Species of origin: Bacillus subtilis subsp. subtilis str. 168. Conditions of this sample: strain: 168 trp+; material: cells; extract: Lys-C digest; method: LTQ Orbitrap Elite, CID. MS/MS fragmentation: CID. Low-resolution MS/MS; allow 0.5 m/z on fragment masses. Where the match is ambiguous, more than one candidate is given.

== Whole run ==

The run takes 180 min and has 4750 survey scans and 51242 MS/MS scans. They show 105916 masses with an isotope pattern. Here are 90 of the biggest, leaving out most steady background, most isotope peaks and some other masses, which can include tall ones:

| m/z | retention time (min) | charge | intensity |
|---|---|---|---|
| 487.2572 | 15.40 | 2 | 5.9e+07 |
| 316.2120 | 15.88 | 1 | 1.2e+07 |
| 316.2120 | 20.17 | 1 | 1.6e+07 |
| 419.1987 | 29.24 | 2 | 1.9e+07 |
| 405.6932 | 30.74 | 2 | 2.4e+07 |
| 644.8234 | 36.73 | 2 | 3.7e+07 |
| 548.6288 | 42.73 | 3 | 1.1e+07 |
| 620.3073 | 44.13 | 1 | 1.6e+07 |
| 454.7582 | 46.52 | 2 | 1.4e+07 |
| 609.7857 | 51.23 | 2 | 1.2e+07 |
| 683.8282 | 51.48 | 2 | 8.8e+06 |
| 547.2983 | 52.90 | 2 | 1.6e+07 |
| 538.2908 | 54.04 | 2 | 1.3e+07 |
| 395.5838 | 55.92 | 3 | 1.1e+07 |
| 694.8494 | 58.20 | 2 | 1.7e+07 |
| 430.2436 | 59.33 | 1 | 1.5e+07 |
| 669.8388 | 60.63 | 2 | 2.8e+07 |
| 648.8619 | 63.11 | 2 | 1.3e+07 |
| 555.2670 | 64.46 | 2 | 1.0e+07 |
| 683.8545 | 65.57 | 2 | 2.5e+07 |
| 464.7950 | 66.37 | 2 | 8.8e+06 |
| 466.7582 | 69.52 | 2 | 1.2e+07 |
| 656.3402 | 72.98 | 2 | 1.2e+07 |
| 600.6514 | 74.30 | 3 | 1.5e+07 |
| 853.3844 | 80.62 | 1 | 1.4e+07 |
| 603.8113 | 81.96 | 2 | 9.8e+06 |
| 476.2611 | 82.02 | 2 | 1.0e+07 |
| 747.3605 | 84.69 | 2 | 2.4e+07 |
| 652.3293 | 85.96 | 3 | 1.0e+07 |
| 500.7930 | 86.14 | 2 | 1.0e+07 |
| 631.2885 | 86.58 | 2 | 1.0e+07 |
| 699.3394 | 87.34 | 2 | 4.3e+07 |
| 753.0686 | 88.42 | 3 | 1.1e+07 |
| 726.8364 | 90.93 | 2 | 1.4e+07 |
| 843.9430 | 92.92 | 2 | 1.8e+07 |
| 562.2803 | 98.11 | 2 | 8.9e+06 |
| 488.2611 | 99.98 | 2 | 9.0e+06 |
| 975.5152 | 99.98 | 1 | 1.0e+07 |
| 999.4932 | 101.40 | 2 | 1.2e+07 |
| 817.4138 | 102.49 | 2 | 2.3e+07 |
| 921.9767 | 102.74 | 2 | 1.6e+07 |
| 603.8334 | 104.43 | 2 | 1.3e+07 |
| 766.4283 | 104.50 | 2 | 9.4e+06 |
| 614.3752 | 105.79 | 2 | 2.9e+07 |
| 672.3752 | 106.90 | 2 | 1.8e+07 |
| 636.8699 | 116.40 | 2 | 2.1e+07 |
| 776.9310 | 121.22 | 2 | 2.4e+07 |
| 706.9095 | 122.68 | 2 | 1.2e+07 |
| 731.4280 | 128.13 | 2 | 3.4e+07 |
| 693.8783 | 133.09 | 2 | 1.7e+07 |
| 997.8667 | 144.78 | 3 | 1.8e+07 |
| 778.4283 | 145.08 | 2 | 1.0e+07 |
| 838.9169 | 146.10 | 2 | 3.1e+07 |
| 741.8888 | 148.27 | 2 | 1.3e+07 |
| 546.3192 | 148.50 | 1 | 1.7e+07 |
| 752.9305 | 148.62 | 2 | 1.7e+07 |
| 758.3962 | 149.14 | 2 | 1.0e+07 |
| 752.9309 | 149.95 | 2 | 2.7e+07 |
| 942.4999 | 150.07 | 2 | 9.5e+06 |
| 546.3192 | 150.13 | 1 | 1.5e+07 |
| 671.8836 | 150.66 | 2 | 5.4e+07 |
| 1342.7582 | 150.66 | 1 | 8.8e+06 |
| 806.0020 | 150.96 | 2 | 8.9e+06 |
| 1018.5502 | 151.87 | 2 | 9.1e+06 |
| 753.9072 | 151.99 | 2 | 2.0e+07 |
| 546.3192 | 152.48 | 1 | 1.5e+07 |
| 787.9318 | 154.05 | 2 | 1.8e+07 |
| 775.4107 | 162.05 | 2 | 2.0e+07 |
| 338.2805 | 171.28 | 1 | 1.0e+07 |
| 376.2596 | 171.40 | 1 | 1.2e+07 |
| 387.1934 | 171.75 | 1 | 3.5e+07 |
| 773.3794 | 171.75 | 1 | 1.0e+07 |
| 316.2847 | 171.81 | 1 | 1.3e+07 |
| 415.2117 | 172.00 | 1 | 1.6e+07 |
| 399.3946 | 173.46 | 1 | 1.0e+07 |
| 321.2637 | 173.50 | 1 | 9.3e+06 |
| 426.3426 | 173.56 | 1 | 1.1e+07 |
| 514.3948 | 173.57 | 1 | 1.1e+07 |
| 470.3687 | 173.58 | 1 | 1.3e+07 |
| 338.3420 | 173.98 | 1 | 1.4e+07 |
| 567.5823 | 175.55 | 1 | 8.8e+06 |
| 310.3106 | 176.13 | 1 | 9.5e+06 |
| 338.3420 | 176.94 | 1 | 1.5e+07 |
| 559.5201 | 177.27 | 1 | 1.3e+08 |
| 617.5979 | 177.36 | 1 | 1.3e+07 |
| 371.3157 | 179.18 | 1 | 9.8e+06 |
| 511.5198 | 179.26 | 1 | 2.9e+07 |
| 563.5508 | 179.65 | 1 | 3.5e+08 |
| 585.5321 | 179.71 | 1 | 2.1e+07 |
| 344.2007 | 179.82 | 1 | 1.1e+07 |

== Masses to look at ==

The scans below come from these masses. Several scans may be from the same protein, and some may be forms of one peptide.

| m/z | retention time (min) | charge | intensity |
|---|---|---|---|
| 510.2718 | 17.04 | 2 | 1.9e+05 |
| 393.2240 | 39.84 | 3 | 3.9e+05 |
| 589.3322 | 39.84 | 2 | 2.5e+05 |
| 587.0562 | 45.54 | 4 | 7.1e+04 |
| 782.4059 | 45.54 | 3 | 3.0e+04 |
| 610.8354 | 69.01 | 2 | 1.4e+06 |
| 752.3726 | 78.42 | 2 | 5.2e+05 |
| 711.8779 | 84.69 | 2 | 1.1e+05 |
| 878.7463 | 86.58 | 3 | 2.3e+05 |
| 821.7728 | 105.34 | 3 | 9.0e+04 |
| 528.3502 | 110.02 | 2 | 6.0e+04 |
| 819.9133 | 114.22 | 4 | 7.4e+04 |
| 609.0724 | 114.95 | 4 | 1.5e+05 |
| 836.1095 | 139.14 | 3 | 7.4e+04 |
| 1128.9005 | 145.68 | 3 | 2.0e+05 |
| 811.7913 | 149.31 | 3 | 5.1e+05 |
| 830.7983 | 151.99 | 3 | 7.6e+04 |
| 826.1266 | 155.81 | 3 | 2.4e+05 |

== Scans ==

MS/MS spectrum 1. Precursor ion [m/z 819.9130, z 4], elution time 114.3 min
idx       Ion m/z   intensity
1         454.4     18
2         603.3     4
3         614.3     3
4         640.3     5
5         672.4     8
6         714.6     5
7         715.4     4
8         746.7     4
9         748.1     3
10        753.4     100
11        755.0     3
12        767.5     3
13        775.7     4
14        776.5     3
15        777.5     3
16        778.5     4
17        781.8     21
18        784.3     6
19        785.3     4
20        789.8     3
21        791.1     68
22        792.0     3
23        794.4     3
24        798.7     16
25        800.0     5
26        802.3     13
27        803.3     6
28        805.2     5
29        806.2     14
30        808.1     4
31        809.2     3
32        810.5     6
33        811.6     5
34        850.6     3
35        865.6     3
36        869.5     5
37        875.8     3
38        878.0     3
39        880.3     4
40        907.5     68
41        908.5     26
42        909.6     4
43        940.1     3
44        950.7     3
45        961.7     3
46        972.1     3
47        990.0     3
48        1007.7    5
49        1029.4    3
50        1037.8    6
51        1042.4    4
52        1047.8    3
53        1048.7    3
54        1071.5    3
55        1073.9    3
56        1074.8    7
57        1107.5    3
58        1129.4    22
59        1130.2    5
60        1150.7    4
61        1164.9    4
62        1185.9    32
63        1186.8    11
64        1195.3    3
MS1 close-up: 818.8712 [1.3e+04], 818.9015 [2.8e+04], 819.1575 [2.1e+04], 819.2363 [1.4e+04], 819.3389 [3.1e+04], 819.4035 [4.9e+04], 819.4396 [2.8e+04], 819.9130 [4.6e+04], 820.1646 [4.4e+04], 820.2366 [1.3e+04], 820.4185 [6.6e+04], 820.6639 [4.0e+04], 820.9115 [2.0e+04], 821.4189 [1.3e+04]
Ranking: no peptide assigned

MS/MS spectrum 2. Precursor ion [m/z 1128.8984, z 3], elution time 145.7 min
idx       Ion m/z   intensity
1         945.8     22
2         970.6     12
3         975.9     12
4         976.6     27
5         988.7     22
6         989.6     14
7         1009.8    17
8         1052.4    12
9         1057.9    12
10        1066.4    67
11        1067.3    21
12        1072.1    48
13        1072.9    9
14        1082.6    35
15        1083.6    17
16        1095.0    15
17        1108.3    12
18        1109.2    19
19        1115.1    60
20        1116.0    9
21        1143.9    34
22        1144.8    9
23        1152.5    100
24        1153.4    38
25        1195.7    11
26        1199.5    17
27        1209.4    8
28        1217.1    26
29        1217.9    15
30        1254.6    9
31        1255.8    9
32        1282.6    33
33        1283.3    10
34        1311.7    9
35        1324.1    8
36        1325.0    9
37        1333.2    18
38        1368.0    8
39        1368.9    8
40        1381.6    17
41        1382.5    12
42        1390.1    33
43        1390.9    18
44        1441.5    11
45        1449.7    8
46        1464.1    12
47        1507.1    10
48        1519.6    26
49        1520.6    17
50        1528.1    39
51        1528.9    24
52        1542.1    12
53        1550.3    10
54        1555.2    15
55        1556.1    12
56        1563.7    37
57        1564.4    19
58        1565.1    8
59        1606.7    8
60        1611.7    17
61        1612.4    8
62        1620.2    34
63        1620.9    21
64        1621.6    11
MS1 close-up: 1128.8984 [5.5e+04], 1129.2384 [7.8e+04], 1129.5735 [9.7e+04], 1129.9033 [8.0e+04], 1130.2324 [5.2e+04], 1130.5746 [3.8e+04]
Ranking:
* [Carbamyl]-ETSC[Carbamidomethyl]VRVLPYASITIRQIGDEMTNFEALK - 65%
* other - 35%
Peaks accounted for: 945.8 (b16++) | 988.7 (b8) | 989.6 (b8 13C) | 1009.8 (b17++) | 1066.4 (b18++) | 1082.6 (y9) | 1083.6 (y9 13C) | 1095.0 (b19++) | 1152.5 (b20++) | 1199.5 (y21++) | 1254.6 (y11) | 1282.6 (b22++) | 1368.0 (y12) | 1368.9 (y12 13C) | 1390.1 (b24++) | 1528.1 (b26++) | 1563.7 (b27++) | 1620.2 (b28++) | 1620.9 (b14)

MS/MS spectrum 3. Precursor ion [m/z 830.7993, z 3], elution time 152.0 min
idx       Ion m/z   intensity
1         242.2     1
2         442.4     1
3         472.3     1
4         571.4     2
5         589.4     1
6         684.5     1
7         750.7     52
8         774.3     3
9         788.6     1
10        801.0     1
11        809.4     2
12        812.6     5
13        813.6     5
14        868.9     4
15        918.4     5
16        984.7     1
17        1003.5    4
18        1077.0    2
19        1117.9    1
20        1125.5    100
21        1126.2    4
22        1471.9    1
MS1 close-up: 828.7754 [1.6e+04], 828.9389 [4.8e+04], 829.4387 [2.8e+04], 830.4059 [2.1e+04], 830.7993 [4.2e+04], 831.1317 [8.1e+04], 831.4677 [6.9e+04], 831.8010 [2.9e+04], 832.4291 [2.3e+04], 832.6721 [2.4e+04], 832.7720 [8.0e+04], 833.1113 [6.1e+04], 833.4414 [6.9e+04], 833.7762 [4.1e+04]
Ranking:
* [Carbamidomethyl]-LAPFGIVGLETAFPLLYTHFVK - 35%
* other - 65%
Peaks accounted for: 242.2 (b2) | 750.7 (y20+++) | 774.3 (y21+++) | 812.6 (b8) | 868.9 (y15++) | 918.4 (y16++) | 1125.5 (y20++)

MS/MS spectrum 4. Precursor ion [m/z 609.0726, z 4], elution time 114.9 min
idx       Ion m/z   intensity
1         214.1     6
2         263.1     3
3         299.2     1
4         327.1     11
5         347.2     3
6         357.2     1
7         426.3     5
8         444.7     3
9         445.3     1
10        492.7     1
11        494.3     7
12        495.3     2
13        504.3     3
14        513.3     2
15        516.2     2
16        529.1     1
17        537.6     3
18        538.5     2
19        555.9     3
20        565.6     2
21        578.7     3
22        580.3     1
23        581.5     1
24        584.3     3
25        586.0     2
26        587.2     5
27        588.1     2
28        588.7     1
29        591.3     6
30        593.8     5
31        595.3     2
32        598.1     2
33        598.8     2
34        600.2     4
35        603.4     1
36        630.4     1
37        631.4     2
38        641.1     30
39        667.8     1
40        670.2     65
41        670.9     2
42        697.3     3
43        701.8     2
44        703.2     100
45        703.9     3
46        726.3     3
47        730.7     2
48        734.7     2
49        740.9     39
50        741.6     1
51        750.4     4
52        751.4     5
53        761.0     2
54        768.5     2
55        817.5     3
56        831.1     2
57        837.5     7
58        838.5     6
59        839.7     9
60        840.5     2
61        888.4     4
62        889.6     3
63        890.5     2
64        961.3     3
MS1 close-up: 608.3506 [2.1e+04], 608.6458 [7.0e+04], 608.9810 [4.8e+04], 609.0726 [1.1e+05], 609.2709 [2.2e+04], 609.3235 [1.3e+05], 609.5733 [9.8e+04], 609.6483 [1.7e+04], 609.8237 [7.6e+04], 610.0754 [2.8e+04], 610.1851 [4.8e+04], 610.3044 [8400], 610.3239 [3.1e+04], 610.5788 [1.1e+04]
Ranking:
* [Carbamyl]-GLLVSPGFVDLHVHFREPGGEK - 35%
* other - 65%
Peaks accounted for: 214.1 (b2) | 327.1 (b3) | 426.3 (b4) | 513.3 (b5) | 641.1 (y17+++) | 670.2 (y18+++) | 703.2 (y12++ or y19+++) | 740.9 (y20+++) | 761.0 (y13++)

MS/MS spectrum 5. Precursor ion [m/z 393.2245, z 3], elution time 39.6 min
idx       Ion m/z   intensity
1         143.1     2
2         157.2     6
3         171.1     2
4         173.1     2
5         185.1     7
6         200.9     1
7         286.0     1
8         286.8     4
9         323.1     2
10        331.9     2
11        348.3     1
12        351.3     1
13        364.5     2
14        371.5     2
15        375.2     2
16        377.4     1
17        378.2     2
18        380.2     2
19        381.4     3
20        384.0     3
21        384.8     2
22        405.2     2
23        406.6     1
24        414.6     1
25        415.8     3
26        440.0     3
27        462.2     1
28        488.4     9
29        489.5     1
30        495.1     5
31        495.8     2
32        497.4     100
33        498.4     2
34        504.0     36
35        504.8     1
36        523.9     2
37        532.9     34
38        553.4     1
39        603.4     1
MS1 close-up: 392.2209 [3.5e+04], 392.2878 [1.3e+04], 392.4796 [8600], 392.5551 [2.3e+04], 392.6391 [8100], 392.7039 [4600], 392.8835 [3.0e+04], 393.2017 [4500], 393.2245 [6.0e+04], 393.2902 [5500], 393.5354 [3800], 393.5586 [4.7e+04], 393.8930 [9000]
Ranking:
* LAYEEGRLVK - 99%
Peaks accounted for: 157.2 (a2) | 185.1 (b2) | 286.8 (y5++) | 323.1 (b6-H2O++) | 415.8 (y7++) | 488.4 (y8-H2O++) | 497.4 (y8++ or y4-H2O) | 532.9 (y9++)

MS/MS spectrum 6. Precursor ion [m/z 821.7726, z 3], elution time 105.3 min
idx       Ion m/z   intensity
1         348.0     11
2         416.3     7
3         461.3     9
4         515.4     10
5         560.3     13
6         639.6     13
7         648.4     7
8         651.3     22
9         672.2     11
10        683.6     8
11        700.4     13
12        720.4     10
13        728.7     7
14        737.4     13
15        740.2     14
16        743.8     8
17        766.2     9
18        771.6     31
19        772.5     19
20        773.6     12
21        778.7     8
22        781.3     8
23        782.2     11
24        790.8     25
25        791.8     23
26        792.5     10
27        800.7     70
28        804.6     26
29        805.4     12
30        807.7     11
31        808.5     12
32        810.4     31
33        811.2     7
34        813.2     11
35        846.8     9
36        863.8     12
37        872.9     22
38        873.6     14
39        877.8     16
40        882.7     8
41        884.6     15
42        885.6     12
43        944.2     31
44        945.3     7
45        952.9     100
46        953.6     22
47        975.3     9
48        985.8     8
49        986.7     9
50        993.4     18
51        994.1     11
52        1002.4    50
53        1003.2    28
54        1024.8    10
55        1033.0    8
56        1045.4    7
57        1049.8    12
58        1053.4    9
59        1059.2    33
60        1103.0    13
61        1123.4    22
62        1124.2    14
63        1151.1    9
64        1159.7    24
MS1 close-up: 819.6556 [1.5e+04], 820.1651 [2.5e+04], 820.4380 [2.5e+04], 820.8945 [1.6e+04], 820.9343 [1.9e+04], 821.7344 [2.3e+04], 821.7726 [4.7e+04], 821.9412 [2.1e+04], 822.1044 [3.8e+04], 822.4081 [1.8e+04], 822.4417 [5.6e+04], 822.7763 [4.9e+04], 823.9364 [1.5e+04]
Ranking:
* FAELVC[Carbamidomethyl]SNSLRSNTLANAVGVLK - 99%
Peaks accounted for: 348.0 (b3) | 416.3 (y4) | 461.3 (b4) | 515.4 (y5) | 560.3 (b5) | 639.6 (b11++) | 672.2 (y13++) | 700.4 (y7) | 720.4 (b6) | 728.7 (y14++) | 740.2 (b13++) | 771.6 (y8) | 772.5 (y8 13C) | 781.3 (b14-H2O++) | 846.8 (b15++) | 872.9 (y17++) | 873.6 (b16-H2O++) | 882.7 (b16++) | 884.6 (y9) | 952.9 (y18++) | 975.3 (b18++) | 985.8 (y10) | 1002.4 (y19++) | 1024.8 (b19++) | 1053.4 (b20++) | 1123.4 (y21++)

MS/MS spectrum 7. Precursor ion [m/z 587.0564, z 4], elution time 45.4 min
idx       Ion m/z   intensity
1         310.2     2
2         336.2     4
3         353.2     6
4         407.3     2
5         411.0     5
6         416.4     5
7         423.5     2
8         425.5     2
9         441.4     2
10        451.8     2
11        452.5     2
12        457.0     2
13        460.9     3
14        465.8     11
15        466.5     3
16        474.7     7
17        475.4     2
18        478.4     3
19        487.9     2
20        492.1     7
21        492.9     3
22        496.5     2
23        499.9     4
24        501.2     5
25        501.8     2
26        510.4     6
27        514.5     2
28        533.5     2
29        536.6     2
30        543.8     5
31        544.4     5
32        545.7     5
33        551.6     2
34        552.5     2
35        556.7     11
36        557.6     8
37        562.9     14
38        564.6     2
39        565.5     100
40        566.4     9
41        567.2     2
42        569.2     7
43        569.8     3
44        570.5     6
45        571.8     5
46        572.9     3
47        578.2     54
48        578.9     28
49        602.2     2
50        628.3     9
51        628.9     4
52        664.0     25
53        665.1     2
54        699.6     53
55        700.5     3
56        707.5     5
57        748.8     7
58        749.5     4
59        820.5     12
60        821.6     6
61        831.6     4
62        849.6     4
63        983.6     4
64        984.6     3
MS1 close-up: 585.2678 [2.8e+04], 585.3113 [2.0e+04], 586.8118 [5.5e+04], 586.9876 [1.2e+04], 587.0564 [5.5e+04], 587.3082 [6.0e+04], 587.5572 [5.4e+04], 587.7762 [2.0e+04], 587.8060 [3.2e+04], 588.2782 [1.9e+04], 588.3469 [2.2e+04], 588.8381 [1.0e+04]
Ranking:
* AAARGGYTTVAAMPNTRPVPDTK - 90%
Peaks accounted for: 353.2 (b4-NH3) | 465.8 (b10-H2O++) | 510.4 (b11++) | 562.9 (y10++) | 628.3 (y11++) | 664.0 (y12++) | 699.6 (y13++)

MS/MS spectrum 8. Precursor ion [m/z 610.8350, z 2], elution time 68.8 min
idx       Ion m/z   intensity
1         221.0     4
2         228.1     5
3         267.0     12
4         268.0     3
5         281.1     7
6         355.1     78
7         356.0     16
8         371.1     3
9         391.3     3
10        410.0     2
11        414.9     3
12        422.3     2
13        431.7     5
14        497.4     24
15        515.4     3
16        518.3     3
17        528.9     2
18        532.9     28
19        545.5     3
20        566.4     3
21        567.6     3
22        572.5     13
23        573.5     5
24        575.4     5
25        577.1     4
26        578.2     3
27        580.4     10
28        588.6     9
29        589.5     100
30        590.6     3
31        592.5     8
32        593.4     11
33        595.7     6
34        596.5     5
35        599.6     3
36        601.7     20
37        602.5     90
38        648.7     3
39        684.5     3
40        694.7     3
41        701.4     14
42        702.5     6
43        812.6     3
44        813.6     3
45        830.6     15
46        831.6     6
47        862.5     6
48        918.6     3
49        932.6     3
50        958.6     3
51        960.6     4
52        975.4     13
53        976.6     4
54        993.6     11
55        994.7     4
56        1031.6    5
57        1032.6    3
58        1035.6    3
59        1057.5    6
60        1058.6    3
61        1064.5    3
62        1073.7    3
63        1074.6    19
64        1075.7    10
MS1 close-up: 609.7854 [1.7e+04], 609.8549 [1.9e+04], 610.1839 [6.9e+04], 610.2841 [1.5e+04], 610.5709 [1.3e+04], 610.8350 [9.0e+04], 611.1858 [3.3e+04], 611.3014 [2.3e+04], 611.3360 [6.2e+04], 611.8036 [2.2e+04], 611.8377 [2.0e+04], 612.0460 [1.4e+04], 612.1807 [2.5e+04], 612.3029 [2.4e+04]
Ranking:
* [Carbamyl]-LAYEEGRLVK - 85%
* other - 15%
Peaks accounted for: 391.3 (b3) | 497.4 (y4-H2O or y8++) | 515.4 (y4) | 532.9 (y9++) | 572.5 (y5) | 573.5 (y5 13C) | 601.7 (prec-H2O++) | 684.5 (y6-NH3) | 701.4 (y6) | 702.5 (y6 13C) | 812.6 (y7-H2O) | 830.6 (y7) | 831.6 (y7 13C) | 862.5 (b7) | 958.6 (b8-NH3) | 975.4 (b8) | 993.6 (y8) | 994.7 (y8 13C) | 1074.6 (b9) | 1075.7 (b9 13C)

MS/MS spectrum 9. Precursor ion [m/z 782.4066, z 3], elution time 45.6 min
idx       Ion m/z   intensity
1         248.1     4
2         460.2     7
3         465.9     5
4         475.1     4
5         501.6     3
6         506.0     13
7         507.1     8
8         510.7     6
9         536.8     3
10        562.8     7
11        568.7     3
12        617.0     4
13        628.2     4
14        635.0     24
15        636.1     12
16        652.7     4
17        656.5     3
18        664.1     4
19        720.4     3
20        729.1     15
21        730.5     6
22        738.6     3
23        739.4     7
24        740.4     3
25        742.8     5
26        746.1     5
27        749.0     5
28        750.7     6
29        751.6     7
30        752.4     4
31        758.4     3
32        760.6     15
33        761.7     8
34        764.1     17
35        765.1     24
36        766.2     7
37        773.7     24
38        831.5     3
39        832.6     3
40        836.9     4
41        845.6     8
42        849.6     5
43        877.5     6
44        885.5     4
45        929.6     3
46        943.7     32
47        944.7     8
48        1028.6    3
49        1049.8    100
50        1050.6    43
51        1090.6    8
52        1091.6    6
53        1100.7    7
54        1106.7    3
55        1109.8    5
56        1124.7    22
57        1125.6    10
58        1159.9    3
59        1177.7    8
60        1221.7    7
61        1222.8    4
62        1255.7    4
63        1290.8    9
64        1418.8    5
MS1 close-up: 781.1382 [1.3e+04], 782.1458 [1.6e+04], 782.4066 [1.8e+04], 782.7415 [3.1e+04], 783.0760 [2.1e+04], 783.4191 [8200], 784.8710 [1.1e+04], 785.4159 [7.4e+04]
Ranking:
* AAARGGYTTVAAMPNTRPVPDTK - 90%
Peaks accounted for: 248.1 (y2) | 460.2 (y4) | 656.5 (y6) | 664.1 (y12++) | 729.1 (y21-H2O+++) | 749.0 (y14++) | 831.5 (b9-H2O) | 845.6 (b17++) | 849.6 (b9) | 943.7 (b19++) | 1049.8 (b21++) | 1090.6 (b12) | 1091.6 (b12 13C) | 1124.7 (y10) | 1125.6 (y10 13C) | 1221.7 (b13) | 1222.8 (b13 13C) | 1255.7 (y11)

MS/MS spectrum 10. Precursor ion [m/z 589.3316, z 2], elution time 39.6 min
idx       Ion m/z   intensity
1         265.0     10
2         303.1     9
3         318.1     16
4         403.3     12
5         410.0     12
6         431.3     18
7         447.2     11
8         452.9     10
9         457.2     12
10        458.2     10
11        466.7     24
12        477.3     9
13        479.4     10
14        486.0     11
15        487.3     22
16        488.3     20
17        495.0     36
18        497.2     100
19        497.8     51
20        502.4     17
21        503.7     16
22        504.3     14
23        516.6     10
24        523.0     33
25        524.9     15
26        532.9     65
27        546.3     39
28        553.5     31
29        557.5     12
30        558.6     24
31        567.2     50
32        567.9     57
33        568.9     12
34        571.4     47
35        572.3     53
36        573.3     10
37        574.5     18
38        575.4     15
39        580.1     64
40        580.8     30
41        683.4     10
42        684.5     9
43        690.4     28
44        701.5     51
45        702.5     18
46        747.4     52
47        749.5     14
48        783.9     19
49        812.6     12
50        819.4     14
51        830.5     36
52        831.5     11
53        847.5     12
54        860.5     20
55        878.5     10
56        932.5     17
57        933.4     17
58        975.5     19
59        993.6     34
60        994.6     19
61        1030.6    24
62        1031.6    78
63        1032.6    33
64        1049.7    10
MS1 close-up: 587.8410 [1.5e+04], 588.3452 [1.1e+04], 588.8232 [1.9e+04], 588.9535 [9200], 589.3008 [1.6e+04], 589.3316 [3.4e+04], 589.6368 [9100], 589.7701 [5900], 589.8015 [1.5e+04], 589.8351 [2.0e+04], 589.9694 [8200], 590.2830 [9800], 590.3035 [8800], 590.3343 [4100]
Against scan 8, the neutral mass is about 43.01 Da lighter. The peaks in common include that scan's y5, y6, y7, y8 and y9++. Moved by the same mass: scan 8's b7 to 819.4, b8 to 932.5, b9 to 1031.6.
Ranking:
* LAYEEGRLVK - 99%
Peaks accounted for: 477.3 (b4) | 497.2 (y8++) | 532.9 (y9++) | 572.3 (y5) | 573.3 (y5 13C) | 580.1 (prec-H2O++) | 683.4 (y6-H2O) | 701.5 (y6) | 702.5 (y6 13C) | 819.4 (b7) | 830.5 (y7) | 831.5 (y7 13C) | 932.5 (b8) | 975.5 (y8-H2O) | 993.6 (y8) | 994.6 (y8 13C) | 1031.6 (b9) | 1032.6 (b9 13C)

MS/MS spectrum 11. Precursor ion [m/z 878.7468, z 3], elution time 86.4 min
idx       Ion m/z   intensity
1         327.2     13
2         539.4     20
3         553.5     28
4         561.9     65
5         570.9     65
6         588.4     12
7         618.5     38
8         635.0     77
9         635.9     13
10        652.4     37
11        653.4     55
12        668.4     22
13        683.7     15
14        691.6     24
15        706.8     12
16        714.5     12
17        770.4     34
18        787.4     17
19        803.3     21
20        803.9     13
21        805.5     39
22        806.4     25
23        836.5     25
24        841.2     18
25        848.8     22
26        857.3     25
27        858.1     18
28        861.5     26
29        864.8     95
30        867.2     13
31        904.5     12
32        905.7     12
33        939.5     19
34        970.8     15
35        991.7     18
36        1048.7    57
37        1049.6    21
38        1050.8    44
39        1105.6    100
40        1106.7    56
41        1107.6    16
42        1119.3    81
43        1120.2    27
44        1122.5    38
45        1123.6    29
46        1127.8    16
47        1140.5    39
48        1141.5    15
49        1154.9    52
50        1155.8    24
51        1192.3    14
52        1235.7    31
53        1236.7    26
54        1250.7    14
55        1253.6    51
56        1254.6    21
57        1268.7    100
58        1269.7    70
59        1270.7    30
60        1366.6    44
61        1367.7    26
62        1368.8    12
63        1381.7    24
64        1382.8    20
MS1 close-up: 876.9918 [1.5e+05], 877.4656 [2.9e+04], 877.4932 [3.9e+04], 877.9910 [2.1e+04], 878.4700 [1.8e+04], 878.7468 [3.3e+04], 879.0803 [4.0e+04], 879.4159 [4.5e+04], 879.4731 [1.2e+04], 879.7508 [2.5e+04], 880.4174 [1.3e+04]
Ranking:
* [Carbamyl]-AIVAHC[Carbamidomethyl]EDNSLIYGGSVHEGTFSK - 60%
* other - 40%
Peaks accounted for: 327.2 (b3) | 539.4 (y5) | 553.5 (y11++) | 570.9 (b10++) | 635.0 (y12++) | 668.4 (y6) | 683.7 (b12++) | 691.6 (y13++) | 770.4 (y21+++) | 787.4 (y7-H2O) | 803.3 (y22+++) | 805.5 (y7) | 841.2 (y23+++) | 848.8 (y16++) | 904.5 (y8) | 939.5 (b8) | 970.8 (y18++) | 991.7 (y9) | 1048.7 (y10 or b19++) | 1050.8 (y19++) | 1105.6 (y11) | 1106.7 (y11 13C) | 1119.3 (y20++) | 1122.5 (b10-H2O) | 1127.8 (b21++) | 1140.5 (b10) | 1141.5 (b10 13C) | 1154.9 (y21++) | 1192.3 (b22-H2O++) | 1235.7 (b11-H2O or b23-H2O++) | 1253.6 (b11) | 1254.6 (b11 13C) | 1268.7 (y12) | 1269.7 (y12 13C) | 1366.6 (b12) | 1367.7 (b12 13C) | 1381.7 (y13) | 1382.8 (y13 13C)

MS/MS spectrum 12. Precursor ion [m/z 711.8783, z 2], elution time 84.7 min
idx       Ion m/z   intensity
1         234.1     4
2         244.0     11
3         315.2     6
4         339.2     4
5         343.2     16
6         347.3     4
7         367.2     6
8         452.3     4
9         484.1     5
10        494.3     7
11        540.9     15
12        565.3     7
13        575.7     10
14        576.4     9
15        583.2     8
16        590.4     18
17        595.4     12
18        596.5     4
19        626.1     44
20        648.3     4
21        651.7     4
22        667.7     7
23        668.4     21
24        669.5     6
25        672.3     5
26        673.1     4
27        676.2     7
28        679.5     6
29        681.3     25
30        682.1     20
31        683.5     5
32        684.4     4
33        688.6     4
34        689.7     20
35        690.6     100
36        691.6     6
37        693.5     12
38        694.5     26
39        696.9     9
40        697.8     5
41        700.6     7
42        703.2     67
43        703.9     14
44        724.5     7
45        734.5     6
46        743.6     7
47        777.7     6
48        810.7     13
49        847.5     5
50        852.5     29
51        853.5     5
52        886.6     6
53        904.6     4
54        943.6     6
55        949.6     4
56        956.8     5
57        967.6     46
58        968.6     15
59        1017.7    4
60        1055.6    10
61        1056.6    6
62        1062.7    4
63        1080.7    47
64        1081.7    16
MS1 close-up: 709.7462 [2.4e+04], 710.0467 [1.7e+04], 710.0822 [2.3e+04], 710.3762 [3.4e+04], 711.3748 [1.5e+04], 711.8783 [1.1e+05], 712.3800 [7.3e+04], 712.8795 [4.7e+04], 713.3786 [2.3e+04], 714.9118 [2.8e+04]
Ranking:
* [Carbamyl]-EAVIDKETFLSK - 85%
* other - 15%
Peaks accounted for: 234.1 (y2) | 315.2 (a3) | 343.2 (b3) | 347.3 (y3) | 494.3 (y4) | 540.9 (y9++) | 590.4 (y10++) | 595.4 (y5) | 596.5 (y5 13C) | 626.1 (y11++) | 681.3 (b6-H2O) | 703.2 (prec-H2O++) | 724.5 (y6) | 852.5 (y7) | 853.5 (y7 13C) | 949.6 (y8-H2O) | 967.6 (y8) | 968.6 (y8 13C) | 1062.7 (y9-H2O) | 1080.7 (y9) | 1081.7 (y9 13C)

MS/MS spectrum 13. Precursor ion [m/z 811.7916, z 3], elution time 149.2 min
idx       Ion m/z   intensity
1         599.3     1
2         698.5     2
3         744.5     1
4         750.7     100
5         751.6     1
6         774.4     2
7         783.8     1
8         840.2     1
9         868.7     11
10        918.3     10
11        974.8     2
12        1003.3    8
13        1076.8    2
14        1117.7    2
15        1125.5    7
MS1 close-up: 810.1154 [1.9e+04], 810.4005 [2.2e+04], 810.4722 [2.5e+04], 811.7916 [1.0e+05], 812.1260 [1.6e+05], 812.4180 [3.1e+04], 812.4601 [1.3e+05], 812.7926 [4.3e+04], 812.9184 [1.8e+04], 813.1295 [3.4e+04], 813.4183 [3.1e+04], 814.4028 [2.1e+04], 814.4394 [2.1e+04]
Ranking:
* LAPFGIVGLETAFPLLYTHFVK - 90%
Peaks accounted for: 750.7 (y20+++) | 868.7 (y15++ or b9) | 918.3 (y16++) | 1003.3 (y18++) | 1076.8 (y19++) | 1125.5 (y20++)

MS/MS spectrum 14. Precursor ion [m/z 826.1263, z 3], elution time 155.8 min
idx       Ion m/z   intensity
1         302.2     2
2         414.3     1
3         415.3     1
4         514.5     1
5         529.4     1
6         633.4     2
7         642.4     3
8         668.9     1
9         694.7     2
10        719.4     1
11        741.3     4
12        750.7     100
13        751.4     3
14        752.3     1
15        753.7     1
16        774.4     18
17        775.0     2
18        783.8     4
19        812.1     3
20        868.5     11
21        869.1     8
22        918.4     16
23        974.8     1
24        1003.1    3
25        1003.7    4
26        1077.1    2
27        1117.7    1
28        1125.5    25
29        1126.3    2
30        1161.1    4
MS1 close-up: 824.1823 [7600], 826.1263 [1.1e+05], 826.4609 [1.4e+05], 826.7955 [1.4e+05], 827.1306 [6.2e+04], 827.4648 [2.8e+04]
Ranking:
* [Carbamyl]-LAPFGIVGLETAFPLLYTHFVK - 40%
* other - 60%
Peaks accounted for: 642.4 (b6) | 741.3 (b7) | 750.7 (y20+++) | 774.4 (y21+++ or y13-H2O++) | 783.8 (y13++) | 868.5 (y15++) | 918.4 (y16++) | 1003.1 (y18++) | 1077.1 (y19++) | 1125.5 (y20++) | 1161.1 (y21++)

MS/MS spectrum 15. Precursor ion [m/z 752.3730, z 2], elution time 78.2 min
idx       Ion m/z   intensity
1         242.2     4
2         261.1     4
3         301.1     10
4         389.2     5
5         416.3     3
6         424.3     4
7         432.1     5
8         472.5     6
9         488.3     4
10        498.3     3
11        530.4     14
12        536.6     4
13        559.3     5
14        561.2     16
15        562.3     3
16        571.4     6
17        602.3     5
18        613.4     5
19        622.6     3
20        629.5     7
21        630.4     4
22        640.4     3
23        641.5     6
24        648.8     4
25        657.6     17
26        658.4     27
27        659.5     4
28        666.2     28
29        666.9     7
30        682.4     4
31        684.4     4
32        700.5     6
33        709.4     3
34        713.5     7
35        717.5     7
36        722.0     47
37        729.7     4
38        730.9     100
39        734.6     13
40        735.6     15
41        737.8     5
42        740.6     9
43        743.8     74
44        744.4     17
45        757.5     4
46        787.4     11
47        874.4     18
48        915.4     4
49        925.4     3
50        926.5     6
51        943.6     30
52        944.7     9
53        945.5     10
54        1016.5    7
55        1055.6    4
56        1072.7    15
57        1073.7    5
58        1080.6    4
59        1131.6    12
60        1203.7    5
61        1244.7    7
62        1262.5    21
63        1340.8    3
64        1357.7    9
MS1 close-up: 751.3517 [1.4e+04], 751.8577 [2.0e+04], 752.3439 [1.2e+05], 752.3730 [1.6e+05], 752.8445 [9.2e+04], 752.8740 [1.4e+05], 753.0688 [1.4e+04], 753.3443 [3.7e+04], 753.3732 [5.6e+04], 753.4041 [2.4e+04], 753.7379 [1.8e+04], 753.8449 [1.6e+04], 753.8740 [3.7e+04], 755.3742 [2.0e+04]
Ranking:
* [Carbamyl]-EQMEWVQNRIK - 90%
Peaks accounted for: 242.2 (y2-H2O) | 301.1 (b2) | 416.3 (y3) | 432.1 (b3) | 472.5 (y7++) | 530.4 (y4) | 561.2 (b4) | 562.3 (b4 13C) | 602.3 (y9++) | 641.5 (y5-NH3) | 657.6 (y10-H2O++) | 658.4 (y5) | 659.5 (y5 13C) | 666.2 (y10++) | 743.8 (prec-H2O++) | 757.5 (y6) | 926.5 (y7-NH3) | 943.6 (y7) | 944.7 (y7 13C) | 1055.6 (y8-NH3) | 1072.7 (y8) | 1073.7 (y8 13C) | 1203.7 (y9) | 1244.7 (b9) | 1357.7 (b10)

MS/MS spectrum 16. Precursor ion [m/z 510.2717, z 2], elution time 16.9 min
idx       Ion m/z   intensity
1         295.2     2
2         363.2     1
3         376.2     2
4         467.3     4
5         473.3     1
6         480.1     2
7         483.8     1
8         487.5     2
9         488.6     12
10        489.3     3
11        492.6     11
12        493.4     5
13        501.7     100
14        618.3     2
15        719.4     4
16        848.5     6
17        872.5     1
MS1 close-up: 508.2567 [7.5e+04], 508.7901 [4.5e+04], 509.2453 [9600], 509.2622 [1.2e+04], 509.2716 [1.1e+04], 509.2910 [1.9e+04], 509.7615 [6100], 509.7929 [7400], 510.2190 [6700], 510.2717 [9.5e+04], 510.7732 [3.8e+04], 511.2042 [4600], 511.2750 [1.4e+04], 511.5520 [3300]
Ranking:
* [Carbamyl]-KETIETGAK - 70%
* K[Carbamyl]ETIETGAK - 15%
Localization is not certain.
Peaks accounted for (first sequence): 501.7 (prec-H2O++) | 719.4 (y7) | 848.5 (y8)

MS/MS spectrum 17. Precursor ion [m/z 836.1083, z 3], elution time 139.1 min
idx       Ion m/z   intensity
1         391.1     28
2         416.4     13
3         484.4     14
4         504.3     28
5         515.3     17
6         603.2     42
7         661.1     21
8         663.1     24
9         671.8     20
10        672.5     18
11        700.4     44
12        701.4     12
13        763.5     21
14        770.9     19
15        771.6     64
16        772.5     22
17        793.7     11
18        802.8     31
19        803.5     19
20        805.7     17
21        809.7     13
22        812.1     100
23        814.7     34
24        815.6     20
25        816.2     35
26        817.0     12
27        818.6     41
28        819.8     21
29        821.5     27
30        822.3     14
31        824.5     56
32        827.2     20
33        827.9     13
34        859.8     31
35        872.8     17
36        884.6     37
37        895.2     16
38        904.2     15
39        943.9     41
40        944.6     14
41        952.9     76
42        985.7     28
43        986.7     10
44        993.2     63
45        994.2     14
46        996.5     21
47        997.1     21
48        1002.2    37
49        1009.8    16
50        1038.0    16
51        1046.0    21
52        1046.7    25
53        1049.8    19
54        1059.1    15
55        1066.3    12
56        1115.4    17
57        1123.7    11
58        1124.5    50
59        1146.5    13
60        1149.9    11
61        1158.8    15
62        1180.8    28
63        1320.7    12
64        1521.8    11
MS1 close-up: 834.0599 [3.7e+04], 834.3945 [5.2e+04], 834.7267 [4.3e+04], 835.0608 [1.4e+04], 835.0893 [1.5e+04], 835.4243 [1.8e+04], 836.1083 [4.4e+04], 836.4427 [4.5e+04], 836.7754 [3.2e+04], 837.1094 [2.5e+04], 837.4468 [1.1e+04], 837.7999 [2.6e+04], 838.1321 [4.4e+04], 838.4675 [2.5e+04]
Compared with scan 6, this peptide measures about 43.01 Da heavier. The peaks in common include that scan's y7, y8, y9, y10, y13++, y17++, y18++ and y19++. Shifted by that mass, divided by the ion's charge: scan 6's b3 to 391.1, b4 to 504.3, b5 to 603.2, b6 to 763.5, b11++ to 661.1.
Ranking:
* [Carbamyl]-FAELVC[Carbamidomethyl]SNSLRSNTLANAVGVLK - 80%
* other - 20%
Peaks accounted for: 391.1 (b3) | 416.4 (y4) | 504.3 (b4) | 515.3 (y5 or y15+++) | 603.2 (b5) | 661.1 (b11++) | 671.8 (y13++) | 700.4 (y7) | 701.4 (y7 13C) | 763.5 (b6) | 771.6 (y8) | 772.5 (y8 13C) | 812.1 (b14++) | 872.8 (y17++) | 884.6 (y9) | 895.2 (b16-H2O++) | 904.2 (b16++) | 952.9 (y18++) | 985.7 (y10) | 986.7 (y10 13C) | 996.5 (b18++) | 1002.2 (y19++) | 1046.0 (b19++) | 1049.8 (y20-H2O++) | 1059.1 (y20++) | 1124.5 (b21++) | 1146.5 (b10-H2O) | 1158.8 (y22++) | 1180.8 (b22++) | 1320.7 (b11) | 1521.8 (b13)

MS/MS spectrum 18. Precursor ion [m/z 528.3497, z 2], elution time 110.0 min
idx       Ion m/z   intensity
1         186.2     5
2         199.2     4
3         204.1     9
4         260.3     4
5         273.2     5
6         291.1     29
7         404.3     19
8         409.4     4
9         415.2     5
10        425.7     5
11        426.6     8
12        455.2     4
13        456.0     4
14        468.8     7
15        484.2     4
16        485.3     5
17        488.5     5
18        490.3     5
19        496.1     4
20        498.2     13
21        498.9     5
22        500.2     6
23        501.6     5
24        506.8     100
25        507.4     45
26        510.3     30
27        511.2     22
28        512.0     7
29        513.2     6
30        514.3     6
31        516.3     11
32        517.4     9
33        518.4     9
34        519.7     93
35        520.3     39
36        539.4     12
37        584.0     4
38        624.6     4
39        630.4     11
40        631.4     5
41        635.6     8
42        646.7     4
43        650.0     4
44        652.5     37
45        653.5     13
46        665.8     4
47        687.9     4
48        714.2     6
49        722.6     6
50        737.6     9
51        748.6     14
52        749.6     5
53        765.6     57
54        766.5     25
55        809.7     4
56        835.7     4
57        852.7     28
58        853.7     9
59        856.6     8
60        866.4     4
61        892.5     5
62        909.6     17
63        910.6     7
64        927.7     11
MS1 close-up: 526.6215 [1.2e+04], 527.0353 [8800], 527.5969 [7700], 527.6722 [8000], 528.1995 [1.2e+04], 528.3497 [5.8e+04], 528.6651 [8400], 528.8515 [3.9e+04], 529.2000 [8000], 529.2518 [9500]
Ranking:
* [Carbamyl]-RILLLISGK - 85%
* other - 15%
Peaks accounted for: 186.2 (y2-H2O) | 204.1 (y2) | 273.2 (y3-H2O) | 291.1 (y3) | 404.3 (y4) | 409.4 (b3-NH3) | 517.4 (y5) | 519.7 (prec-H2O++) | 520.3 (prec-NH3++) | 539.4 (b4) | 630.4 (y6) | 631.4 (y6 13C) | 652.5 (b5) | 653.5 (b5 13C) | 748.6 (b6-NH3) | 749.6 (b6-NH3 13C) | 765.6 (b6) | 766.5 (b6 13C) | 856.6 (y8) | 892.5 (b8-NH3) | 909.6 (b8) | 910.6 (b8 13C)

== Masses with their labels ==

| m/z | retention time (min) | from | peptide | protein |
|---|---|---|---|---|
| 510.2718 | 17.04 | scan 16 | [Carbamyl]-KETIETGAK (site uncertain) | pyrC |
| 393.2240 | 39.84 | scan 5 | LAYEEGRLVK | pyrC |
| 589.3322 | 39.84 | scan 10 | LAYEEGRLVK | pyrC |
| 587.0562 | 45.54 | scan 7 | AAARGGYTTVAAMPNTRPVPDTK | pyrC |
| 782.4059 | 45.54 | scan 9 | AAARGGYTTVAAMPNTRPVPDTK | pyrC |
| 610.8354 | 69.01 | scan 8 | [Carbamyl]-LAYEEGRLVK | pyrC |
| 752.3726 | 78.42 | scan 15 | [Carbamyl]-EQMEWVQNRIK | pyrC |
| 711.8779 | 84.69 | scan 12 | [Carbamyl]-EAVIDKETFLSK | pyrC |
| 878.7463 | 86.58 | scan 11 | [Carbamyl]-AIVAHC[Carbamidomethyl]EDNSLIYGGSVHEGTFSK (uncertain) | pyrC, if the peptide is right |
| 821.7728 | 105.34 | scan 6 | FAELVC[Carbamidomethyl]SNSLRSNTLANAVGVLK | trmFO |
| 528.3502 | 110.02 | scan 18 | [Carbamyl]-RILLLISGK | nagB |
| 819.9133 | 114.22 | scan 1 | no label | - |
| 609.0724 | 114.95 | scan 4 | [Carbamyl]-GLLVSPGFVDLHVHFREPGGEK (only a guess) | pyrC, if the peptide is right |
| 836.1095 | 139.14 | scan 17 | [Carbamyl]-FAELVC[Carbamidomethyl]SNSLRSNTLANAVGVLK (uncertain) | trmFO, if the peptide is right |
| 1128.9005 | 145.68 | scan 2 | [Carbamyl]-ETSC[Carbamidomethyl]VRVLPYASITIRQIGDEMTNFEALK (uncertain) | pyrC, if the peptide is right |
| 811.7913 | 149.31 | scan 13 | LAPFGIVGLETAFPLLYTHFVK | pyrC |
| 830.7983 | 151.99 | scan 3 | [Carbamidomethyl]-LAPFGIVGLETAFPLLYTHFVK (only a guess) | pyrC, if the peptide is right |
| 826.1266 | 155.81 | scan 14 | [Carbamyl]-LAPFGIVGLETAFPLLYTHFVK (only a guess) | pyrC, if the peptide is right |

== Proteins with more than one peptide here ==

- Scans 5, 7, 8, 9, 10, 12, 13, 15 and 16: 6 peptides of Dihydroorotase (pyrC, P25995). These scans cover residues 70-112, 319-340, 384-395 and 419-428 of its 428 residues. Scans 2, 3, 4, 11 and 14 may belong here too.